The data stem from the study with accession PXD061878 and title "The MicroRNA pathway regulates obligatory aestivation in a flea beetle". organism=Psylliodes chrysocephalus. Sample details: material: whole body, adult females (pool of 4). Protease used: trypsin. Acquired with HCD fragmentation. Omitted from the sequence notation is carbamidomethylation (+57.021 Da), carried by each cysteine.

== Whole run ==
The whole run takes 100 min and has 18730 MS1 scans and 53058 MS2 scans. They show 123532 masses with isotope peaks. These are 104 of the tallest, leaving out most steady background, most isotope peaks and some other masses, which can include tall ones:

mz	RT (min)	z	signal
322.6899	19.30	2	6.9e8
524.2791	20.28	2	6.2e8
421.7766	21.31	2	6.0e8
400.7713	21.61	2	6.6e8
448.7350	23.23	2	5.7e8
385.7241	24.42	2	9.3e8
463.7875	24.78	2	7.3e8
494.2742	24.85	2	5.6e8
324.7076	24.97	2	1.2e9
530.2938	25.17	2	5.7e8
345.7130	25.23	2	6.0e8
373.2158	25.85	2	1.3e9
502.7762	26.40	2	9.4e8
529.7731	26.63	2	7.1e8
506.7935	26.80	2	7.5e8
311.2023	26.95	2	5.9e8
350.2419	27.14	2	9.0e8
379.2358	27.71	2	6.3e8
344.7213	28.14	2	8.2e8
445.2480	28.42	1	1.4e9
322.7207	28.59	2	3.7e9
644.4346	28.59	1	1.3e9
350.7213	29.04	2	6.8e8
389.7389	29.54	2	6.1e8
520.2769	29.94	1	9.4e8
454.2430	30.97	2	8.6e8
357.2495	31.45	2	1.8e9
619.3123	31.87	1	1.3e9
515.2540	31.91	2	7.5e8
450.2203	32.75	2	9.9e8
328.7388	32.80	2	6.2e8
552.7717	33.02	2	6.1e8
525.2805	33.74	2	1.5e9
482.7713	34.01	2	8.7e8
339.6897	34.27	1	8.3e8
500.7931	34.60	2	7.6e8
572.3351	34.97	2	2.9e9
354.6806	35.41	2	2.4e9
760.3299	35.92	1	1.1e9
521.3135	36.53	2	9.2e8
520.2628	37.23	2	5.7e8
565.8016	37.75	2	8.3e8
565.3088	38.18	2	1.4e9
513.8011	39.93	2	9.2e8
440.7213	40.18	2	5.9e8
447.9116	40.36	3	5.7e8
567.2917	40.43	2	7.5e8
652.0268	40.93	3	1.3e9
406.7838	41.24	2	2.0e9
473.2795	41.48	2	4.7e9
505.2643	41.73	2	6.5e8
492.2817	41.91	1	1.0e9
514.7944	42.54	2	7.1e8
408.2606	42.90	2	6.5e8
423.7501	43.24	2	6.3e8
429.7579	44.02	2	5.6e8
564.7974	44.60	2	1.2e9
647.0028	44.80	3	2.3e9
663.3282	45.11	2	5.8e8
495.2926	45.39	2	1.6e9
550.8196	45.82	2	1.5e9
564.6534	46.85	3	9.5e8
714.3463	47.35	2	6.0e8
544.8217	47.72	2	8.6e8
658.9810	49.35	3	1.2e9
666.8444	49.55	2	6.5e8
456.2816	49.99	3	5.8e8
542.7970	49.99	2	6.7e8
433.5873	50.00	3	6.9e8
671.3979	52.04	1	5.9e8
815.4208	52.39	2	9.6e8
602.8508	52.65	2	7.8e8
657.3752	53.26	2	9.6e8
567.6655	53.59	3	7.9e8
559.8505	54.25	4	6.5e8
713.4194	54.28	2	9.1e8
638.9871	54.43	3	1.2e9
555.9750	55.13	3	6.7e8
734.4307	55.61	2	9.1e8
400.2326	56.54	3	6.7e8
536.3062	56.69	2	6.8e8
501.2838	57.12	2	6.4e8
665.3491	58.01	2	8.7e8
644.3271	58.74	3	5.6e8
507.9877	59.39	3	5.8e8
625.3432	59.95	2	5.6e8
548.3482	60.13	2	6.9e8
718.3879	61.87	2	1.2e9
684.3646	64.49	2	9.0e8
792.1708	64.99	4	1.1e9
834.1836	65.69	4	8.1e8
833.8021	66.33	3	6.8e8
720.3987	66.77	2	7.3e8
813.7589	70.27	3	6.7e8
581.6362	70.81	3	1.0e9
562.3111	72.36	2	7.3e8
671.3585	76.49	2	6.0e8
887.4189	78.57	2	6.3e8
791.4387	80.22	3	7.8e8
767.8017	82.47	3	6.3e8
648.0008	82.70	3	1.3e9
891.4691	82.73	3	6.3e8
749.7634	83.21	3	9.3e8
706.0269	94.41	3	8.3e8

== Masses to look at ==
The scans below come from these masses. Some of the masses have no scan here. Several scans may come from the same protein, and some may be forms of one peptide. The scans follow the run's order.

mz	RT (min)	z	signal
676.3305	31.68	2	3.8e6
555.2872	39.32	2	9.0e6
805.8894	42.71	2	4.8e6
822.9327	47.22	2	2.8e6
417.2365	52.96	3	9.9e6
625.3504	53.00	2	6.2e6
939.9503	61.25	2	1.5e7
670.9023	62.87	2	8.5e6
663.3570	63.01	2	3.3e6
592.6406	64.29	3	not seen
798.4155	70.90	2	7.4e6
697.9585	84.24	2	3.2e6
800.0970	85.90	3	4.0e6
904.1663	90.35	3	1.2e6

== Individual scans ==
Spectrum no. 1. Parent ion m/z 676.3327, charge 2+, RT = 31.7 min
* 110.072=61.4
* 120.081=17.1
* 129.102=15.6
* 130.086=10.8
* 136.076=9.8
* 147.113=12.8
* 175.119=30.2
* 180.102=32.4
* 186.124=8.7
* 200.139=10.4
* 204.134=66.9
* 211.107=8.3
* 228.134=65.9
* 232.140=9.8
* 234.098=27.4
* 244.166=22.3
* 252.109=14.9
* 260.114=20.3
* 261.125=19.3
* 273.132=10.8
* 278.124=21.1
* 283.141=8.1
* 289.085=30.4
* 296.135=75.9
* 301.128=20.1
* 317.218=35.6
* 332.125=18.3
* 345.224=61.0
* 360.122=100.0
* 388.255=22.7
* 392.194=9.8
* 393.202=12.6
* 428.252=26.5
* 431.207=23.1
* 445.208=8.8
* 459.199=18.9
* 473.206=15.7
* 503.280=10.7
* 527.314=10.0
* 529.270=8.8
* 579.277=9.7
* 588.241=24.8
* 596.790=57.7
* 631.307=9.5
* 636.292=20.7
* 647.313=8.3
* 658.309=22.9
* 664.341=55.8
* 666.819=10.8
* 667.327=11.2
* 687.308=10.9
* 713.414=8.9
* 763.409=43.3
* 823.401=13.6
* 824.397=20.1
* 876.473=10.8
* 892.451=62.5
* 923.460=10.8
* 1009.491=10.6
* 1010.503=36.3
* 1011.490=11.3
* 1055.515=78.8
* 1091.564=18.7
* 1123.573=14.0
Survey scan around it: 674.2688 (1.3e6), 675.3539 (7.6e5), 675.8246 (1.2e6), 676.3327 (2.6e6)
Peak identities: 175.119 is y1, 232.140 is y2, 345.224 is y3, 664.341 is y6, 763.409 is y7, 892.451 is y8, 1055.515 is y9, 596.790 is y10(2+), 647.313 is y11(2+), 296.135 is b3, 459.199 is b4, 588.241 is b5, 687.308 is b6, 278.124 is b3-H2O, 666.819 is prec-H2O(2+), 301.128 is int. HY, 110.072 is H immonium, 120.081 is F immonium, 136.076 is Y immonium
Peptide: GTHYEVGFDIGR selected as M+1 (90%)
Source protein: Peptidase C45 hydrolase domain-containing protein (PSYICH_LOCUS11954, A0A9P0DAF0)

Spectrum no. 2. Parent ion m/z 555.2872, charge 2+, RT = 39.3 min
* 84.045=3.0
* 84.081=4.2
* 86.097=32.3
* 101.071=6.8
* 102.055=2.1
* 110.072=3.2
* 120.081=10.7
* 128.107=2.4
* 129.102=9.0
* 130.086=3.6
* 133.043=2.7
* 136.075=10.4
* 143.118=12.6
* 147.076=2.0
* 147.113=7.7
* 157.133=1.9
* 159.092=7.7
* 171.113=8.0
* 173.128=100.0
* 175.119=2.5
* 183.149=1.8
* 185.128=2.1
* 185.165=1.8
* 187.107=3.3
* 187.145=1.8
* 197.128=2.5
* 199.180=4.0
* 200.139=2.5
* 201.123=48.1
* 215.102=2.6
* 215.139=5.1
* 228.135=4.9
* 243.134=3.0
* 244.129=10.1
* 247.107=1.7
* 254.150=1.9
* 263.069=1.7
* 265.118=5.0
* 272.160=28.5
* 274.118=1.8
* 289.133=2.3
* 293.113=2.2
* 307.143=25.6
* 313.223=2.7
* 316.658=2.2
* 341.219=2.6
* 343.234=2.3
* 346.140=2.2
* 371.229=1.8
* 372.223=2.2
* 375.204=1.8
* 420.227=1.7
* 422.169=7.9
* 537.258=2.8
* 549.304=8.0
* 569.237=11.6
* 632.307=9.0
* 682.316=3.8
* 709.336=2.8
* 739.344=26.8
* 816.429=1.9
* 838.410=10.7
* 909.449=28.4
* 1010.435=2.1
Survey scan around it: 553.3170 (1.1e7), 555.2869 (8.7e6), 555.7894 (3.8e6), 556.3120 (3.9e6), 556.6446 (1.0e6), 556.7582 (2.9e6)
Peak identities: 147.113 is y1, 307.143 is y2, 422.169 is y3, 569.237 is y4, 682.316 is y5, 739.344 is y6, 838.410 is y7, 909.449 is y8, 201.123 is b2, 272.160 is b3, 371.229 is b4, 129.102 is y1-H2O, 130.086 is y1-NH3, 289.133 is y2-H2O, 254.150 is b3-H2O, 173.128 is a2, 343.234 is a4, 143.118 is int. VA-CO, 171.113 is int. VA, 228.135 is int. AVG, 341.219 is int. AVGI, 84.081 is K-NH3 immonium, 86.097 is L/I immonium, 120.081 is F immonium, 133.043 is C(cam) immonium
Peptide: TVAVGIFDCK (99%)
Source protein: Peptidase C45 hydrolase domain-containing protein (PSYICH_LOCUS11954, A0A9P0DAF0)

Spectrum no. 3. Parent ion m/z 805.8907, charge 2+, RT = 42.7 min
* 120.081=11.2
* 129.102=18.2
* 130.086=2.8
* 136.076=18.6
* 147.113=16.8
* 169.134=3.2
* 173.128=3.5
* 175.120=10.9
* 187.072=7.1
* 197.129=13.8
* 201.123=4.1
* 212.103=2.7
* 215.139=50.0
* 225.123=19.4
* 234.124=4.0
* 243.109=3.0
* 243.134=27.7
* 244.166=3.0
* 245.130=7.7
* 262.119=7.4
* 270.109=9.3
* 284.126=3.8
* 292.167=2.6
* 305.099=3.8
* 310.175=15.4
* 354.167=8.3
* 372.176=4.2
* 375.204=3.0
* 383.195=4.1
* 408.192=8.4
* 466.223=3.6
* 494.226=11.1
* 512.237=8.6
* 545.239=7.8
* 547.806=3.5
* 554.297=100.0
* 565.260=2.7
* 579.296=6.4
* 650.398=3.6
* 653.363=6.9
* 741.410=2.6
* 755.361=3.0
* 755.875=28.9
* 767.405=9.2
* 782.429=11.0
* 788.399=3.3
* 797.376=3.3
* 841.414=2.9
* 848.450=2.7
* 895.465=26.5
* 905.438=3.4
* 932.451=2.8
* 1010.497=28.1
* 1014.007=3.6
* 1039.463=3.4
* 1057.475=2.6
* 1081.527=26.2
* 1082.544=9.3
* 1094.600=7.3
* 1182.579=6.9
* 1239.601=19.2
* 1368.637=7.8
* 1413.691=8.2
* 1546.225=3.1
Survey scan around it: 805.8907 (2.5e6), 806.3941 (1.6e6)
Peak identities: 147.113 is y1, 310.175 is y2, 554.297 is y4, 653.363 is y5, 767.405 is y6, 895.465 is y8, 1010.497 is y9, 1081.527 is y10, 1182.579 is y11, 1239.601 is y12, 1368.637 is y13, 243.134 is b2, 372.176 is b3, 1057.475 is b11, 129.102 is y1-H2O, 130.086 is y1-NH3, 292.167 is y2-H2O, 225.123 is b2-H2O, 354.167 is b3-H2O, 512.237 is b5-H2O, 1039.463 is b11-H2O, 215.139 is a2, 797.376 is prec-NH3(2+), 169.134 is int. VP-CO, 187.072 is int. EG, 197.129 is int. VP, 243.109 is int. GAN, 245.130 is int. PF, 408.192 is int. PFY, 120.081 is F immonium, 136.076 is Y immonium
Peptide: ELEGTADGANVPFYK (99%)
Source protein: Peptidase C45 hydrolase domain-containing protein (PSYICH_LOCUS11954, A0A9P0DAF0)

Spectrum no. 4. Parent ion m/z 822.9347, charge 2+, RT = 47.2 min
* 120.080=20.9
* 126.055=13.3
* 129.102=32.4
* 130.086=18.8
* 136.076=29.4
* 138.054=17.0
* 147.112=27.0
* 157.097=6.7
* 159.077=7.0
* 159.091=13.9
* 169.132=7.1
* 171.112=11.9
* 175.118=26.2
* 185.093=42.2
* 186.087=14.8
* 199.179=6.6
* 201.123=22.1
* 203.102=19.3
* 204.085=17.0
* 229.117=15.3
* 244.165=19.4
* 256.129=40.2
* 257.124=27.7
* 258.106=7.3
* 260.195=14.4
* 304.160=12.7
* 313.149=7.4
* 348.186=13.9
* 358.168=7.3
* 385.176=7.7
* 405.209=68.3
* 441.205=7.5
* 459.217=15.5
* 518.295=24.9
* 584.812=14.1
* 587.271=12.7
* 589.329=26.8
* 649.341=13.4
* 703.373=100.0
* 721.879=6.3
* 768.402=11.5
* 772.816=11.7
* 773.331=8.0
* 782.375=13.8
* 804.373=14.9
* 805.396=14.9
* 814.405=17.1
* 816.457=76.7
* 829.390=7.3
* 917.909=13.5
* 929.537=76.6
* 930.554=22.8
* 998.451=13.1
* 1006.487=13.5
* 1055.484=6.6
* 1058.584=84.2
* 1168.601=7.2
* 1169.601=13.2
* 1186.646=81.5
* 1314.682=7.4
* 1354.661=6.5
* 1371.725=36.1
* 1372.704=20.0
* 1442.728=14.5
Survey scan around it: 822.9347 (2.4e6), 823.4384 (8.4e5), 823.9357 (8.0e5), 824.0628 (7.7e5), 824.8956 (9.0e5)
Peak identities: 175.118 is y1, 304.160 is y2, 405.209 is y3, 518.295 is y4, 589.329 is y5, 703.373 is y6, 816.457 is y7, 929.537 is y8, 1058.584 is y9, 1186.646 is y10, 1314.682 is y11, 1371.725 is y12, 721.879 is y13(2+), 203.102 is b2, 459.217 is b5, 587.271 is b6, 829.390 is b8, 1169.601 is y10-NH3, 584.812 is y10-H2O(2+), 649.341 is y11-NH3(2+), 185.093 is b2-H2O, 256.129 is b3-H2O, 313.149 is b4-H2O, 441.205 is b5-H2O, 814.405 is prec-NH3(2+), 186.087 is int. GQ, 257.124 is int. QQ, 258.106 is int. QE, 358.168 is int. TAGQ
Peptide: TTAGQQELINAITER (99%)
Source protein: Apoptosis inhibitor 5 (PSYICH_LOCUS1230, A0A9P0CBN5)

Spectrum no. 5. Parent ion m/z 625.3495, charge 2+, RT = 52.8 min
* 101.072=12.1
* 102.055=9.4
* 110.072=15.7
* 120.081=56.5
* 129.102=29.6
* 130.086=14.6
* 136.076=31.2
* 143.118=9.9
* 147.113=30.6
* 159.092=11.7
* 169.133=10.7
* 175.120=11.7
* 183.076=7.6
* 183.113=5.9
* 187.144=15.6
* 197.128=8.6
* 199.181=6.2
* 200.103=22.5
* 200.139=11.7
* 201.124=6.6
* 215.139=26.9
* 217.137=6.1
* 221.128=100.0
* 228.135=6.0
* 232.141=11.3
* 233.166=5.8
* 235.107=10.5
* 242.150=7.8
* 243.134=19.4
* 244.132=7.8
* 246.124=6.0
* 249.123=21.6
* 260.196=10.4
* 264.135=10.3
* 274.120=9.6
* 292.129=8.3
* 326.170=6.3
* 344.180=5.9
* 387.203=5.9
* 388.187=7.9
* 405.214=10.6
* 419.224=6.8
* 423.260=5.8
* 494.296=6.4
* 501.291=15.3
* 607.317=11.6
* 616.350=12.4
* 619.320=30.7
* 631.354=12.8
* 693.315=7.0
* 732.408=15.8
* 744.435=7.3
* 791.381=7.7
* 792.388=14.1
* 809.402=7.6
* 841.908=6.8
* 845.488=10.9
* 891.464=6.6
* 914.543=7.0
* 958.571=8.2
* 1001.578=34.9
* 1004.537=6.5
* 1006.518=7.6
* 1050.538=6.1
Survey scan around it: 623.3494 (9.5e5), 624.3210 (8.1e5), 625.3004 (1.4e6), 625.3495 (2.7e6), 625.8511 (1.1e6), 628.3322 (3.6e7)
Peak identities: 147.113 is y1, 260.196 is y2, 494.296 is y4, 631.354 is y5, 744.435 is y6, 914.543 is y8, 1001.578 is y9, 501.291 is y9(2+), 249.123 is b2, 129.102 is y1-H2O, 130.086 is y1-NH3, 221.128 is a2, 274.120 is int. FSG-H2O, 292.129 is int. FSG, 405.214 is int. FSGL, 110.072 is H immonium, 120.081 is F immonium
Peptide: TFSGLIHSFLK (99%)
Source protein: Peptidase C45 hydrolase domain-containing protein (PSYICH_LOCUS11954, A0A9P0DAF0)

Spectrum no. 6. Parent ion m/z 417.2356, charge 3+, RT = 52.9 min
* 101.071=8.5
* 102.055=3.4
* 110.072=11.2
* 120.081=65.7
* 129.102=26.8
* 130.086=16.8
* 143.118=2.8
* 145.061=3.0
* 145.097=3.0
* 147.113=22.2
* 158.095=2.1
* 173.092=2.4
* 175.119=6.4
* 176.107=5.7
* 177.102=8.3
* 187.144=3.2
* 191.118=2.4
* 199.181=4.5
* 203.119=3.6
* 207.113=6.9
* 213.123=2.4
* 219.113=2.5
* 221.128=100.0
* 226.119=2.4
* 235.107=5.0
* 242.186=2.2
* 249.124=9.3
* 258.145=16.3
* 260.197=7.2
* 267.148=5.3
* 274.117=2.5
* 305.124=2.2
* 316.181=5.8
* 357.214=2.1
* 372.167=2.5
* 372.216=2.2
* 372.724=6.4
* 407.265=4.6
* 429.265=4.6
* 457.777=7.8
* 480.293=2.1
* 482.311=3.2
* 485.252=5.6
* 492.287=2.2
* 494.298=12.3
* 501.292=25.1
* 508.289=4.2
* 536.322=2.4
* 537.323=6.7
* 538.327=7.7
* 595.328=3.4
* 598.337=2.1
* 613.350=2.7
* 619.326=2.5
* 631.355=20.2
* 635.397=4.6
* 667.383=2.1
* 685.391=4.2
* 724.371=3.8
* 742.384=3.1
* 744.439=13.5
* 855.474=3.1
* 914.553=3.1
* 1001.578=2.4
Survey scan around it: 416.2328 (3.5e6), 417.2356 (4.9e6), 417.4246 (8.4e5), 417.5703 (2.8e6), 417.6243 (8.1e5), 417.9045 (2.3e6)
The same neutral mass as scan 5, at another charge and at about the same time. Shared peaks include scan 5's y1, y2, y4, y5, y6, y8, y9 and y9(2+).
Peak identities: 147.113 is y1, 260.197 is y2, 407.265 is y3, 494.298 is y4, 631.355 is y5, 316.181 is y5(2+), 744.439 is y6, 372.724 is y6(2+), 429.265 is y7(2+), 914.553 is y8, 457.777 is y8(2+), 1001.578 is y9, 501.292 is y9(2+), 249.124 is b2, 129.102 is y1-H2O, 130.086 is y1-NH3, 242.186 is y2-H2O, 613.350 is y5-H2O, 492.287 is y9-H2O(2+), 221.128 is a2, 145.061 is int. SG, 207.113 is int. FS-CO, 235.107 is int. FS, 258.145 is int. SGL, 372.167 is int. HSF, 485.252 is int. IHSF, 110.072 is H immonium, 120.081 is F immonium
Peptide: TFSGLIHSFLK (99%)
Source protein: Peptidase C45 hydrolase domain-containing protein (PSYICH_LOCUS11954, A0A9P0DAF0)

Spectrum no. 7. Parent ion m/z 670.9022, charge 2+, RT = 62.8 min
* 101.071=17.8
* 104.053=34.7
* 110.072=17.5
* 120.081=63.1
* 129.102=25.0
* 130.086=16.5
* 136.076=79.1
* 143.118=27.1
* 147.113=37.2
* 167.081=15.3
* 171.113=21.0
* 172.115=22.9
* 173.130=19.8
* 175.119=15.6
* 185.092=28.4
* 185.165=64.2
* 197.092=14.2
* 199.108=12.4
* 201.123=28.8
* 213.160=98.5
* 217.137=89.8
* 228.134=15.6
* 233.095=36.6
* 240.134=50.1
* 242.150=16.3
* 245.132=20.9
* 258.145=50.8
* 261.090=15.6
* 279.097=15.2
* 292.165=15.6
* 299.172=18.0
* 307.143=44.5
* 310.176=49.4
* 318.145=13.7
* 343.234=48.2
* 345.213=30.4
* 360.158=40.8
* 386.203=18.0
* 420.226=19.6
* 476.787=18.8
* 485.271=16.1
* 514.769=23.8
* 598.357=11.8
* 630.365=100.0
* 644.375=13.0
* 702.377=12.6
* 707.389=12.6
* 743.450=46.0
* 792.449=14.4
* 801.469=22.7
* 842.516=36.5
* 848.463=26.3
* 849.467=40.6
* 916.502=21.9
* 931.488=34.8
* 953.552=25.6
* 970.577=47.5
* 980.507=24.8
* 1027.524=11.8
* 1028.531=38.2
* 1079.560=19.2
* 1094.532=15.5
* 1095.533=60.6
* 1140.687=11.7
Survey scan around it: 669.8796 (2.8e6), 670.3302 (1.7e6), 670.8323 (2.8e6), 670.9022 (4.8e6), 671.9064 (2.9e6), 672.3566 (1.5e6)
Peak identities: 147.113 is y1, 307.143 is y2, 420.226 is y3, 630.365 is y5, 743.450 is y6, 842.516 is y7, 970.577 is y8, 1140.687 is y10, 201.123 is b2, 258.145 is b3, 598.357 is b6, 129.102 is y1-H2O, 130.086 is y1-NH3, 953.552 is y8-NH3, 240.134 is b3-H2O, 173.130 is a2, 299.172 is int. GIQ, 386.203 is int. SGIQ, 101.071 is Q immonium
Peptide: ISGIQVLPLICK (99%)
Source protein: Apoptosis inhibitor 5 (PSYICH_LOCUS1230, A0A9P0CBN5)
Further peaks fit a co-eluting peptide: MLDMGFEVQIR, charge 2, m/z 669.83; its peaks: 175.119 is y1, 245.132 is b2, 360.158 is b3, 644.375 is y5, 848.463 is y7, 1094.532 is y9

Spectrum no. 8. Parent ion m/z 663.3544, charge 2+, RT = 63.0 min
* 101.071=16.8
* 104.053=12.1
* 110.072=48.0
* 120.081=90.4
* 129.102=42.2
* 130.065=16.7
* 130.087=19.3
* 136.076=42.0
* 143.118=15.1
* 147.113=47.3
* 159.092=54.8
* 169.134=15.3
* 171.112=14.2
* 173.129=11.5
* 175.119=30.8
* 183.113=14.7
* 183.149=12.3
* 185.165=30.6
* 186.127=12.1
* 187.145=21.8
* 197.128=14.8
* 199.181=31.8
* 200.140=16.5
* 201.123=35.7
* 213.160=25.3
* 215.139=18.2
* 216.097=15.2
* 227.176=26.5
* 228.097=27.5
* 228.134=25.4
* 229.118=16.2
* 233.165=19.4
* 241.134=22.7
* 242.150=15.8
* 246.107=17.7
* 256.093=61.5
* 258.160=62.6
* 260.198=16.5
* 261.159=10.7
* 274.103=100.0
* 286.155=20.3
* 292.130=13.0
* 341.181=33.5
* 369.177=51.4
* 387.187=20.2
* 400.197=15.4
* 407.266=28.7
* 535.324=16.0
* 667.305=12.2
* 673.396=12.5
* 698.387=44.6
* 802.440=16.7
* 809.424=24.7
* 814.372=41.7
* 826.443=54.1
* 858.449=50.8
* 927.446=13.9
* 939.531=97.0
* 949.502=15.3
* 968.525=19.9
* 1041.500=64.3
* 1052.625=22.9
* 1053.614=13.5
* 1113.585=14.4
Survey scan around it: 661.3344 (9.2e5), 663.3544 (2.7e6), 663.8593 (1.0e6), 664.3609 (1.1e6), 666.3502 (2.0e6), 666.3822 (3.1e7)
Peak identities: 147.113 is y1, 260.198 is y2, 407.266 is y3, 535.324 is y4, 698.387 is y5, 826.443 is y6, 939.531 is y7, 274.103 is b3, 387.187 is b4, 129.102 is y1-H2O, 130.087 is y1-NH3, 341.181 is y5-NH3(2+), 809.424 is y6-NH3, 256.093 is b3-H2O, 369.177 is b4-H2O, 246.107 is a3, 187.145 is int. TI-CO, 197.128 is int. TI-H2O, 199.181 is int. IL-CO, 215.139 is int. TI, 227.176 is int. IL, 233.165 is int. FL-CO, 242.150 is int. LQ, 261.159 is int. FL, 292.130 is int. QY, 101.071 is Q immonium, 120.081 is F immonium, 136.076 is Y immonium
Peptide: DGTILQYQFLK (90%)
Source protein: Apoptosis inhibitor 5 (PSYICH_LOCUS1230, A0A9P0CBN5)

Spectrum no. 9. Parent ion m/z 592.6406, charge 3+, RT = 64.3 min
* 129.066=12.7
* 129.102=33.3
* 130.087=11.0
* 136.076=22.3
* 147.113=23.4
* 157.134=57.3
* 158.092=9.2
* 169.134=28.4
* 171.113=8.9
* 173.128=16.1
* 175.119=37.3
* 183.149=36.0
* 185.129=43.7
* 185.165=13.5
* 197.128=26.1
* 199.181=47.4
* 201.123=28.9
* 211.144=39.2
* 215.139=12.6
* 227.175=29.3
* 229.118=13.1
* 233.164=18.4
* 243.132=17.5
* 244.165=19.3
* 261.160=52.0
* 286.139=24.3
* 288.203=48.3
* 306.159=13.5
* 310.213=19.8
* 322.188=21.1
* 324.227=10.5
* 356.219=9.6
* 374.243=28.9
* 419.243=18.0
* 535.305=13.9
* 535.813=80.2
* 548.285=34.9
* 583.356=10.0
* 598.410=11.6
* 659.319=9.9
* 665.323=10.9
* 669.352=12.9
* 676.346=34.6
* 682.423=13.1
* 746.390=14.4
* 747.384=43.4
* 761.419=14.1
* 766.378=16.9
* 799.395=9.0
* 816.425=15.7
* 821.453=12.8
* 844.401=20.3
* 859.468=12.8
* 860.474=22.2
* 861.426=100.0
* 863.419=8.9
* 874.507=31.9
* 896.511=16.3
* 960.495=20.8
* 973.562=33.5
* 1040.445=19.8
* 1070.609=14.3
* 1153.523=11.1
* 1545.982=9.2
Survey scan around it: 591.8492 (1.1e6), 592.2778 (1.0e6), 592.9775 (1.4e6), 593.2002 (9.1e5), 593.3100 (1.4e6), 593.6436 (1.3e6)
Peak identities: 175.119 is y1, 306.159 is y2, 419.243 is y3, 548.285 is y4, 676.346 is y5, 747.384 is y6, 861.426 is y7, 960.495 is y8, 185.129 is b2, 669.352 is b7, 816.425 is b8, 158.092 is y1-NH3, 659.319 is y5-NH3, 844.401 is y7-NH3, 799.395 is b8-NH3, 157.134 is a2
Peptide: ALLGAENFVNAQEIMR (99%)
Source protein: Peptidase C45 hydrolase domain-containing protein (PSYICH_LOCUS11954, A0A9P0DAF0)

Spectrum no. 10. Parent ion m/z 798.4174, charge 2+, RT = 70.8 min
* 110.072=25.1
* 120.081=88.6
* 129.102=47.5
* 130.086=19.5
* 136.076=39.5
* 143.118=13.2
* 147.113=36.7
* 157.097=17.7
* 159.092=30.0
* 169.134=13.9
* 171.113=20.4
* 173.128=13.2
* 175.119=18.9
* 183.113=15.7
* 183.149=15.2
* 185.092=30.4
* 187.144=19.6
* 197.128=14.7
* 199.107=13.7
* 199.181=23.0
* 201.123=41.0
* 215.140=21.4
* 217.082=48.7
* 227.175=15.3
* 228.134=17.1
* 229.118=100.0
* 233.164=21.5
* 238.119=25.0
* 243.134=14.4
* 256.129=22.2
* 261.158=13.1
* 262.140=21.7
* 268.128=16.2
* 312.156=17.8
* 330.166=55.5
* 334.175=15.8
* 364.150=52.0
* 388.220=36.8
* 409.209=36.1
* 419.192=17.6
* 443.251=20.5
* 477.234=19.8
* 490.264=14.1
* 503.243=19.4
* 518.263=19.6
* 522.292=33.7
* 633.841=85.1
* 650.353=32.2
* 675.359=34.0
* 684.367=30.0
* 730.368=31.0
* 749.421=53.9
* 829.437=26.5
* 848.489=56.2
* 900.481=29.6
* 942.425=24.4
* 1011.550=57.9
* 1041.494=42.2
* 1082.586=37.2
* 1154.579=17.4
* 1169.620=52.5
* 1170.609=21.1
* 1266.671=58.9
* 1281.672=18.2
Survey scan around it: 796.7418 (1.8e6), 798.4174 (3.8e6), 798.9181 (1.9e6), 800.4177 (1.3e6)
Peak identities: 147.113 is y1, 262.140 is y2, 409.209 is y3, 522.292 is y4, 650.353 is y5, 749.421 is y6, 848.489 is y7, 1011.550 is y8, 1082.586 is y9, 1169.620 is y10, 1266.671 is y11, 633.841 is y11(2+), 684.367 is y12(2+), 229.118 is b2, 330.166 is b3, 129.102 is y1-H2O, 130.086 is y1-NH3, 675.359 is y12-H2O(2+), 312.156 is b3-H2O, 1170.609 is b11-NH3, 201.123 is a2, 157.097 is int. PS-CO, 171.113 is int. TP-CO, 185.092 is int. PS, 199.107 is int. TP, 217.082 is int. DT, 228.134 is int. VQ, 233.164 is int. IF-CO, 238.119 is int. PSA-H2O, 256.129 is int. PSA, 261.158 is int. IF, 334.175 is int. AYV, 419.192 is int. PSAY, 490.264 is int. YVVQ, 518.263 is int. PSAYV, 120.081 is F immonium, 136.076 is Y immonium
Peptide: LDTPSAYVVQIFDK (99%)
Source protein: Apoptosis inhibitor 5 (PSYICH_LOCUS1230, A0A9P0CBN5)

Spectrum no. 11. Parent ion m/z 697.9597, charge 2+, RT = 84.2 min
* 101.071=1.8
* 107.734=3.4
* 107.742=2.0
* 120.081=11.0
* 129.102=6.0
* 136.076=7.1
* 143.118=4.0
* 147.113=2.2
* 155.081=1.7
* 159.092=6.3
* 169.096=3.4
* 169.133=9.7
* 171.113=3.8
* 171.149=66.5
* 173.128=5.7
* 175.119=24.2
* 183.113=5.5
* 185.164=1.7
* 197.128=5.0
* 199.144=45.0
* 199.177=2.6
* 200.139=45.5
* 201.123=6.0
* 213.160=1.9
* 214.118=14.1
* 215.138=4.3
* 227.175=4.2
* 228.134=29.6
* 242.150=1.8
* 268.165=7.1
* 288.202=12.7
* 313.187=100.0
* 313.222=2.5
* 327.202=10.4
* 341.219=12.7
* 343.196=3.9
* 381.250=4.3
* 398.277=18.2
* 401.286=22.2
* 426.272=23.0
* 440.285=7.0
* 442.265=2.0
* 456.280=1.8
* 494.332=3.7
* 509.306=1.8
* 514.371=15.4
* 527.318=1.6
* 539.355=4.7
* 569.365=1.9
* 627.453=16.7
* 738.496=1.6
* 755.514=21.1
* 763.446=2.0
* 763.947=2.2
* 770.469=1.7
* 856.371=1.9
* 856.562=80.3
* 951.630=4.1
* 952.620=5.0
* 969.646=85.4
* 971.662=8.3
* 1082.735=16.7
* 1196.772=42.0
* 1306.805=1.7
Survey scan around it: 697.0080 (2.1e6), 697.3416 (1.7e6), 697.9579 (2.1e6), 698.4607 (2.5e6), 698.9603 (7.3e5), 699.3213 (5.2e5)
Peak identities: 175.119 is y1, 288.202 is y2, 401.286 is y3, 514.371 is y4, 627.453 is y5, 755.514 is y6, 856.562 is y7, 969.646 is y8, 1082.735 is y9, 1196.772 is y10, 199.144 is b2, 313.187 is b3, 426.272 is b4, 539.355 is b5, 951.630 is y8-H2O, 952.620 is y8-NH3, 171.149 is a2, 398.277 is a4, 197.128 is int. LT-H2O, 200.139 is int. NI-CO, 214.118 is int. VN, 215.138 is int. LT, 227.175 is int. IL, 228.134 is int. NI, 242.150 is int. QL, 327.202 is int. VNI, 341.219 is int. NIL, 343.196 is int. LTQ, 440.285 is int. VNIL, 442.265 is int. NILT, 456.280 is int. ILTQ, 101.071 is Q immonium
Peptide: VVNILTQLLLLR (99%)
Source protein: Apoptosis inhibitor 5 (PSYICH_LOCUS1230, A0A9P0CBN5)

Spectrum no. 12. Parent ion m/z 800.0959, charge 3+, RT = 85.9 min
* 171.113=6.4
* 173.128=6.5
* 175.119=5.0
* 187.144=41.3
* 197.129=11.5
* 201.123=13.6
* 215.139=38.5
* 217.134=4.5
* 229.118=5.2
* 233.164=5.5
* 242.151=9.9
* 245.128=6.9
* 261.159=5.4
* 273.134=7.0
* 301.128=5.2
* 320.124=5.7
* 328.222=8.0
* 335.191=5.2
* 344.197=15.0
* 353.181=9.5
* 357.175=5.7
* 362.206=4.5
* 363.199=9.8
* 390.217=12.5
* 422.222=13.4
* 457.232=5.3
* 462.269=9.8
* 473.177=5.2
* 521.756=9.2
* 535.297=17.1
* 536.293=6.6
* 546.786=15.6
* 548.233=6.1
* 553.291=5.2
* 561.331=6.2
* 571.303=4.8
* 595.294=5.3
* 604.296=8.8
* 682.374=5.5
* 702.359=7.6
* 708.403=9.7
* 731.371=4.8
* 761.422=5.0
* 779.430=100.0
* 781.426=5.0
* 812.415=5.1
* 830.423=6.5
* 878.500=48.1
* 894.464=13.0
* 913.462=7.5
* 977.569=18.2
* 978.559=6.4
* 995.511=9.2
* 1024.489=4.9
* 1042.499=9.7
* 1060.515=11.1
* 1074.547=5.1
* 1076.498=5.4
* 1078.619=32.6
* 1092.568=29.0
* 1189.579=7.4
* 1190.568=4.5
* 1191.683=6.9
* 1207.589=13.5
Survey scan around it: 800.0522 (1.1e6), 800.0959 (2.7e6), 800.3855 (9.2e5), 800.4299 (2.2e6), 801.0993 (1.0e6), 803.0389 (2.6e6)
Peak identities: 335.191 is y3, 422.222 is y4, 682.374 is y6, 779.430 is y7, 390.217 is y7(2+), 878.500 is y8, 977.569 is y9, 1078.619 is y10, 1191.683 is y11, 1092.568 is y20(2+), 215.139 is b2, 328.222 is b3, 571.303 is b5, 830.423 is b8, 1060.515 is b10, 1207.589 is b11, 761.422 is y7-H2O, 197.129 is b2-H2O, 553.291 is b5-H2O, 812.415 is b8-H2O, 913.462 is b9-H2O, 1042.499 is b10-H2O, 1189.579 is b11-H2O, 1190.568 is b11-NH3, 187.144 is a2, 173.128 is int. TV-CO, 201.123 is int. TV, 217.134 is int. PF-CO, 233.164 is int. FL-CO, 242.151 is int. LQ, 245.128 is int. PF, 261.159 is int. FL, 344.197 is int. VPF, 357.175 is int. LQD, 362.206 is int. FLT
Peptide: TILQDSTATEFLTVVPFLSTSK (99%)
Source protein: Apoptosis inhibitor 5 (PSYICH_LOCUS1230, A0A9P0CBN5)

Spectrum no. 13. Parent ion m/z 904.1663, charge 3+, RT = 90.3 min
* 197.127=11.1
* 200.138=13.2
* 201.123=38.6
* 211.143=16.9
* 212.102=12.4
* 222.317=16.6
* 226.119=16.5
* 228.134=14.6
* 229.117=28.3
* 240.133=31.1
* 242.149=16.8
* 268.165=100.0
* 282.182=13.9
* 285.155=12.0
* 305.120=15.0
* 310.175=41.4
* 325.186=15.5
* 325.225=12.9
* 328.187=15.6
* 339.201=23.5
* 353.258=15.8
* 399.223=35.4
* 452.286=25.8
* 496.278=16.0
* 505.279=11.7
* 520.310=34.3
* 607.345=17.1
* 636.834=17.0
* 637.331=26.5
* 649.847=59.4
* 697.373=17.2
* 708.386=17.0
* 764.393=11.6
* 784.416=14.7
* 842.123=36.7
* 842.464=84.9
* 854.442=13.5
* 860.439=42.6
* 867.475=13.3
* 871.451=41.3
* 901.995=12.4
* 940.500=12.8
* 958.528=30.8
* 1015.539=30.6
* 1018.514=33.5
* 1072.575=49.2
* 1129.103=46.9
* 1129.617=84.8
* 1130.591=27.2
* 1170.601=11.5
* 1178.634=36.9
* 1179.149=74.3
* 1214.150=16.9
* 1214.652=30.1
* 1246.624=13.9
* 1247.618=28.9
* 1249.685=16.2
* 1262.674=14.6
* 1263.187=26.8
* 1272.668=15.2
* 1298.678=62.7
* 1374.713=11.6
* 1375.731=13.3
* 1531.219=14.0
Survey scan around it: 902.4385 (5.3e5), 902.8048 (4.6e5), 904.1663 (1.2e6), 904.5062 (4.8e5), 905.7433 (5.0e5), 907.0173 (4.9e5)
Peak identities: 310.175 is y2, 520.310 is y4, 607.345 is y5, 708.386 is y6, 871.451 is y7, 1018.514 is y8, 1246.624 is y10, 1374.713 is y11, 1072.575 is y18(2+), 1129.103 is y19(2+), 1178.634 is y20(2+), 1214.150 is y21(2+), 1262.674 is y22(2+), 842.123 is y22(3+), 282.182 is b3, 452.286 is b5, 854.442 is y7-NH3, 1272.668 is b23-H2O(2+), 240.133 is int. APA, 268.165 is int. PAV, 328.187 is int. VLD, 339.201 is int. APAV, 399.223 is int. AVLD, 496.278 is int. PAVLD, 842.464 is y22(3+) isotope, 1214.652 is y21(2+) isotope, 1247.618 is y10 isotope, 1263.187 is y22(2+) isotope
Peptide: IAPAVLDNINSLIKDLFYTSPIYK selected as M+2 (95%)
Source protein: Apoptosis inhibitor 5 (PSYICH_LOCUS1230, A0A9P0CBN5)

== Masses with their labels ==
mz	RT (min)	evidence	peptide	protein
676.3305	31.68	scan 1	GTHYEVGFDIGR selected as M+1	Peptidase C45 hydrolase domain-containing protein (A0A9P0DAF0)
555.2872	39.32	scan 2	TVAVGIFDCK	Peptidase C45 hydrolase domain-containing protein (A0A9P0DAF0)
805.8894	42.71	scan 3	ELEGTADGANVPFYK	Peptidase C45 hydrolase domain-containing protein (A0A9P0DAF0)
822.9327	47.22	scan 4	TTAGQQELINAITER	Apoptosis inhibitor 5 (A0A9P0CBN5)
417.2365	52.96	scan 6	TFSGLIHSFLK	Peptidase C45 hydrolase domain-containing protein (A0A9P0DAF0)
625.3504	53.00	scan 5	TFSGLIHSFLK	Peptidase C45 hydrolase domain-containing protein (A0A9P0DAF0)
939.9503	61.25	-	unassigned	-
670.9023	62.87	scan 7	ISGIQVLPLICK	Apoptosis inhibitor 5 (A0A9P0CBN5)
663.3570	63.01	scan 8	DGTILQYQFLK	Apoptosis inhibitor 5 (A0A9P0CBN5)
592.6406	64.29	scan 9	ALLGAENFVNAQEIMR	Peptidase C45 hydrolase domain-containing protein (A0A9P0DAF0)
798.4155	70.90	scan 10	LDTPSAYVVQIFDK	Apoptosis inhibitor 5 (A0A9P0CBN5)
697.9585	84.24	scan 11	VVNILTQLLLLR	Apoptosis inhibitor 5 (A0A9P0CBN5)
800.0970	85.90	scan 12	TILQDSTATEFLTVVPFLSTSK	Apoptosis inhibitor 5 (A0A9P0CBN5)
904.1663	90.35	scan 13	IAPAVLDNINSLIKDLFYTSPIYK selected as M+2	Apoptosis inhibitor 5 (A0A9P0CBN5)

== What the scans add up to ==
- Scans 1, 2, 3, 5, 6 and 9: 5 peptides of Peptidase C45 hydrolase domain-containing protein (PSYICH_LOCUS11954, A0A9P0DAF0). These scans cover residues 25-47, 86-100, 222-237 and 355-364 of its 393 residues.
- Scans 4, 7, 8, 10, 11, 12 and 13: 7 peptides of Apoptosis inhibitor 5 (PSYICH_LOCUS1230, A0A9P0CBN5). These scans cover residues 84-95, 104-115, 186-207, 211-225, 285-295, 307-320 and 406-429 of its 524 residues.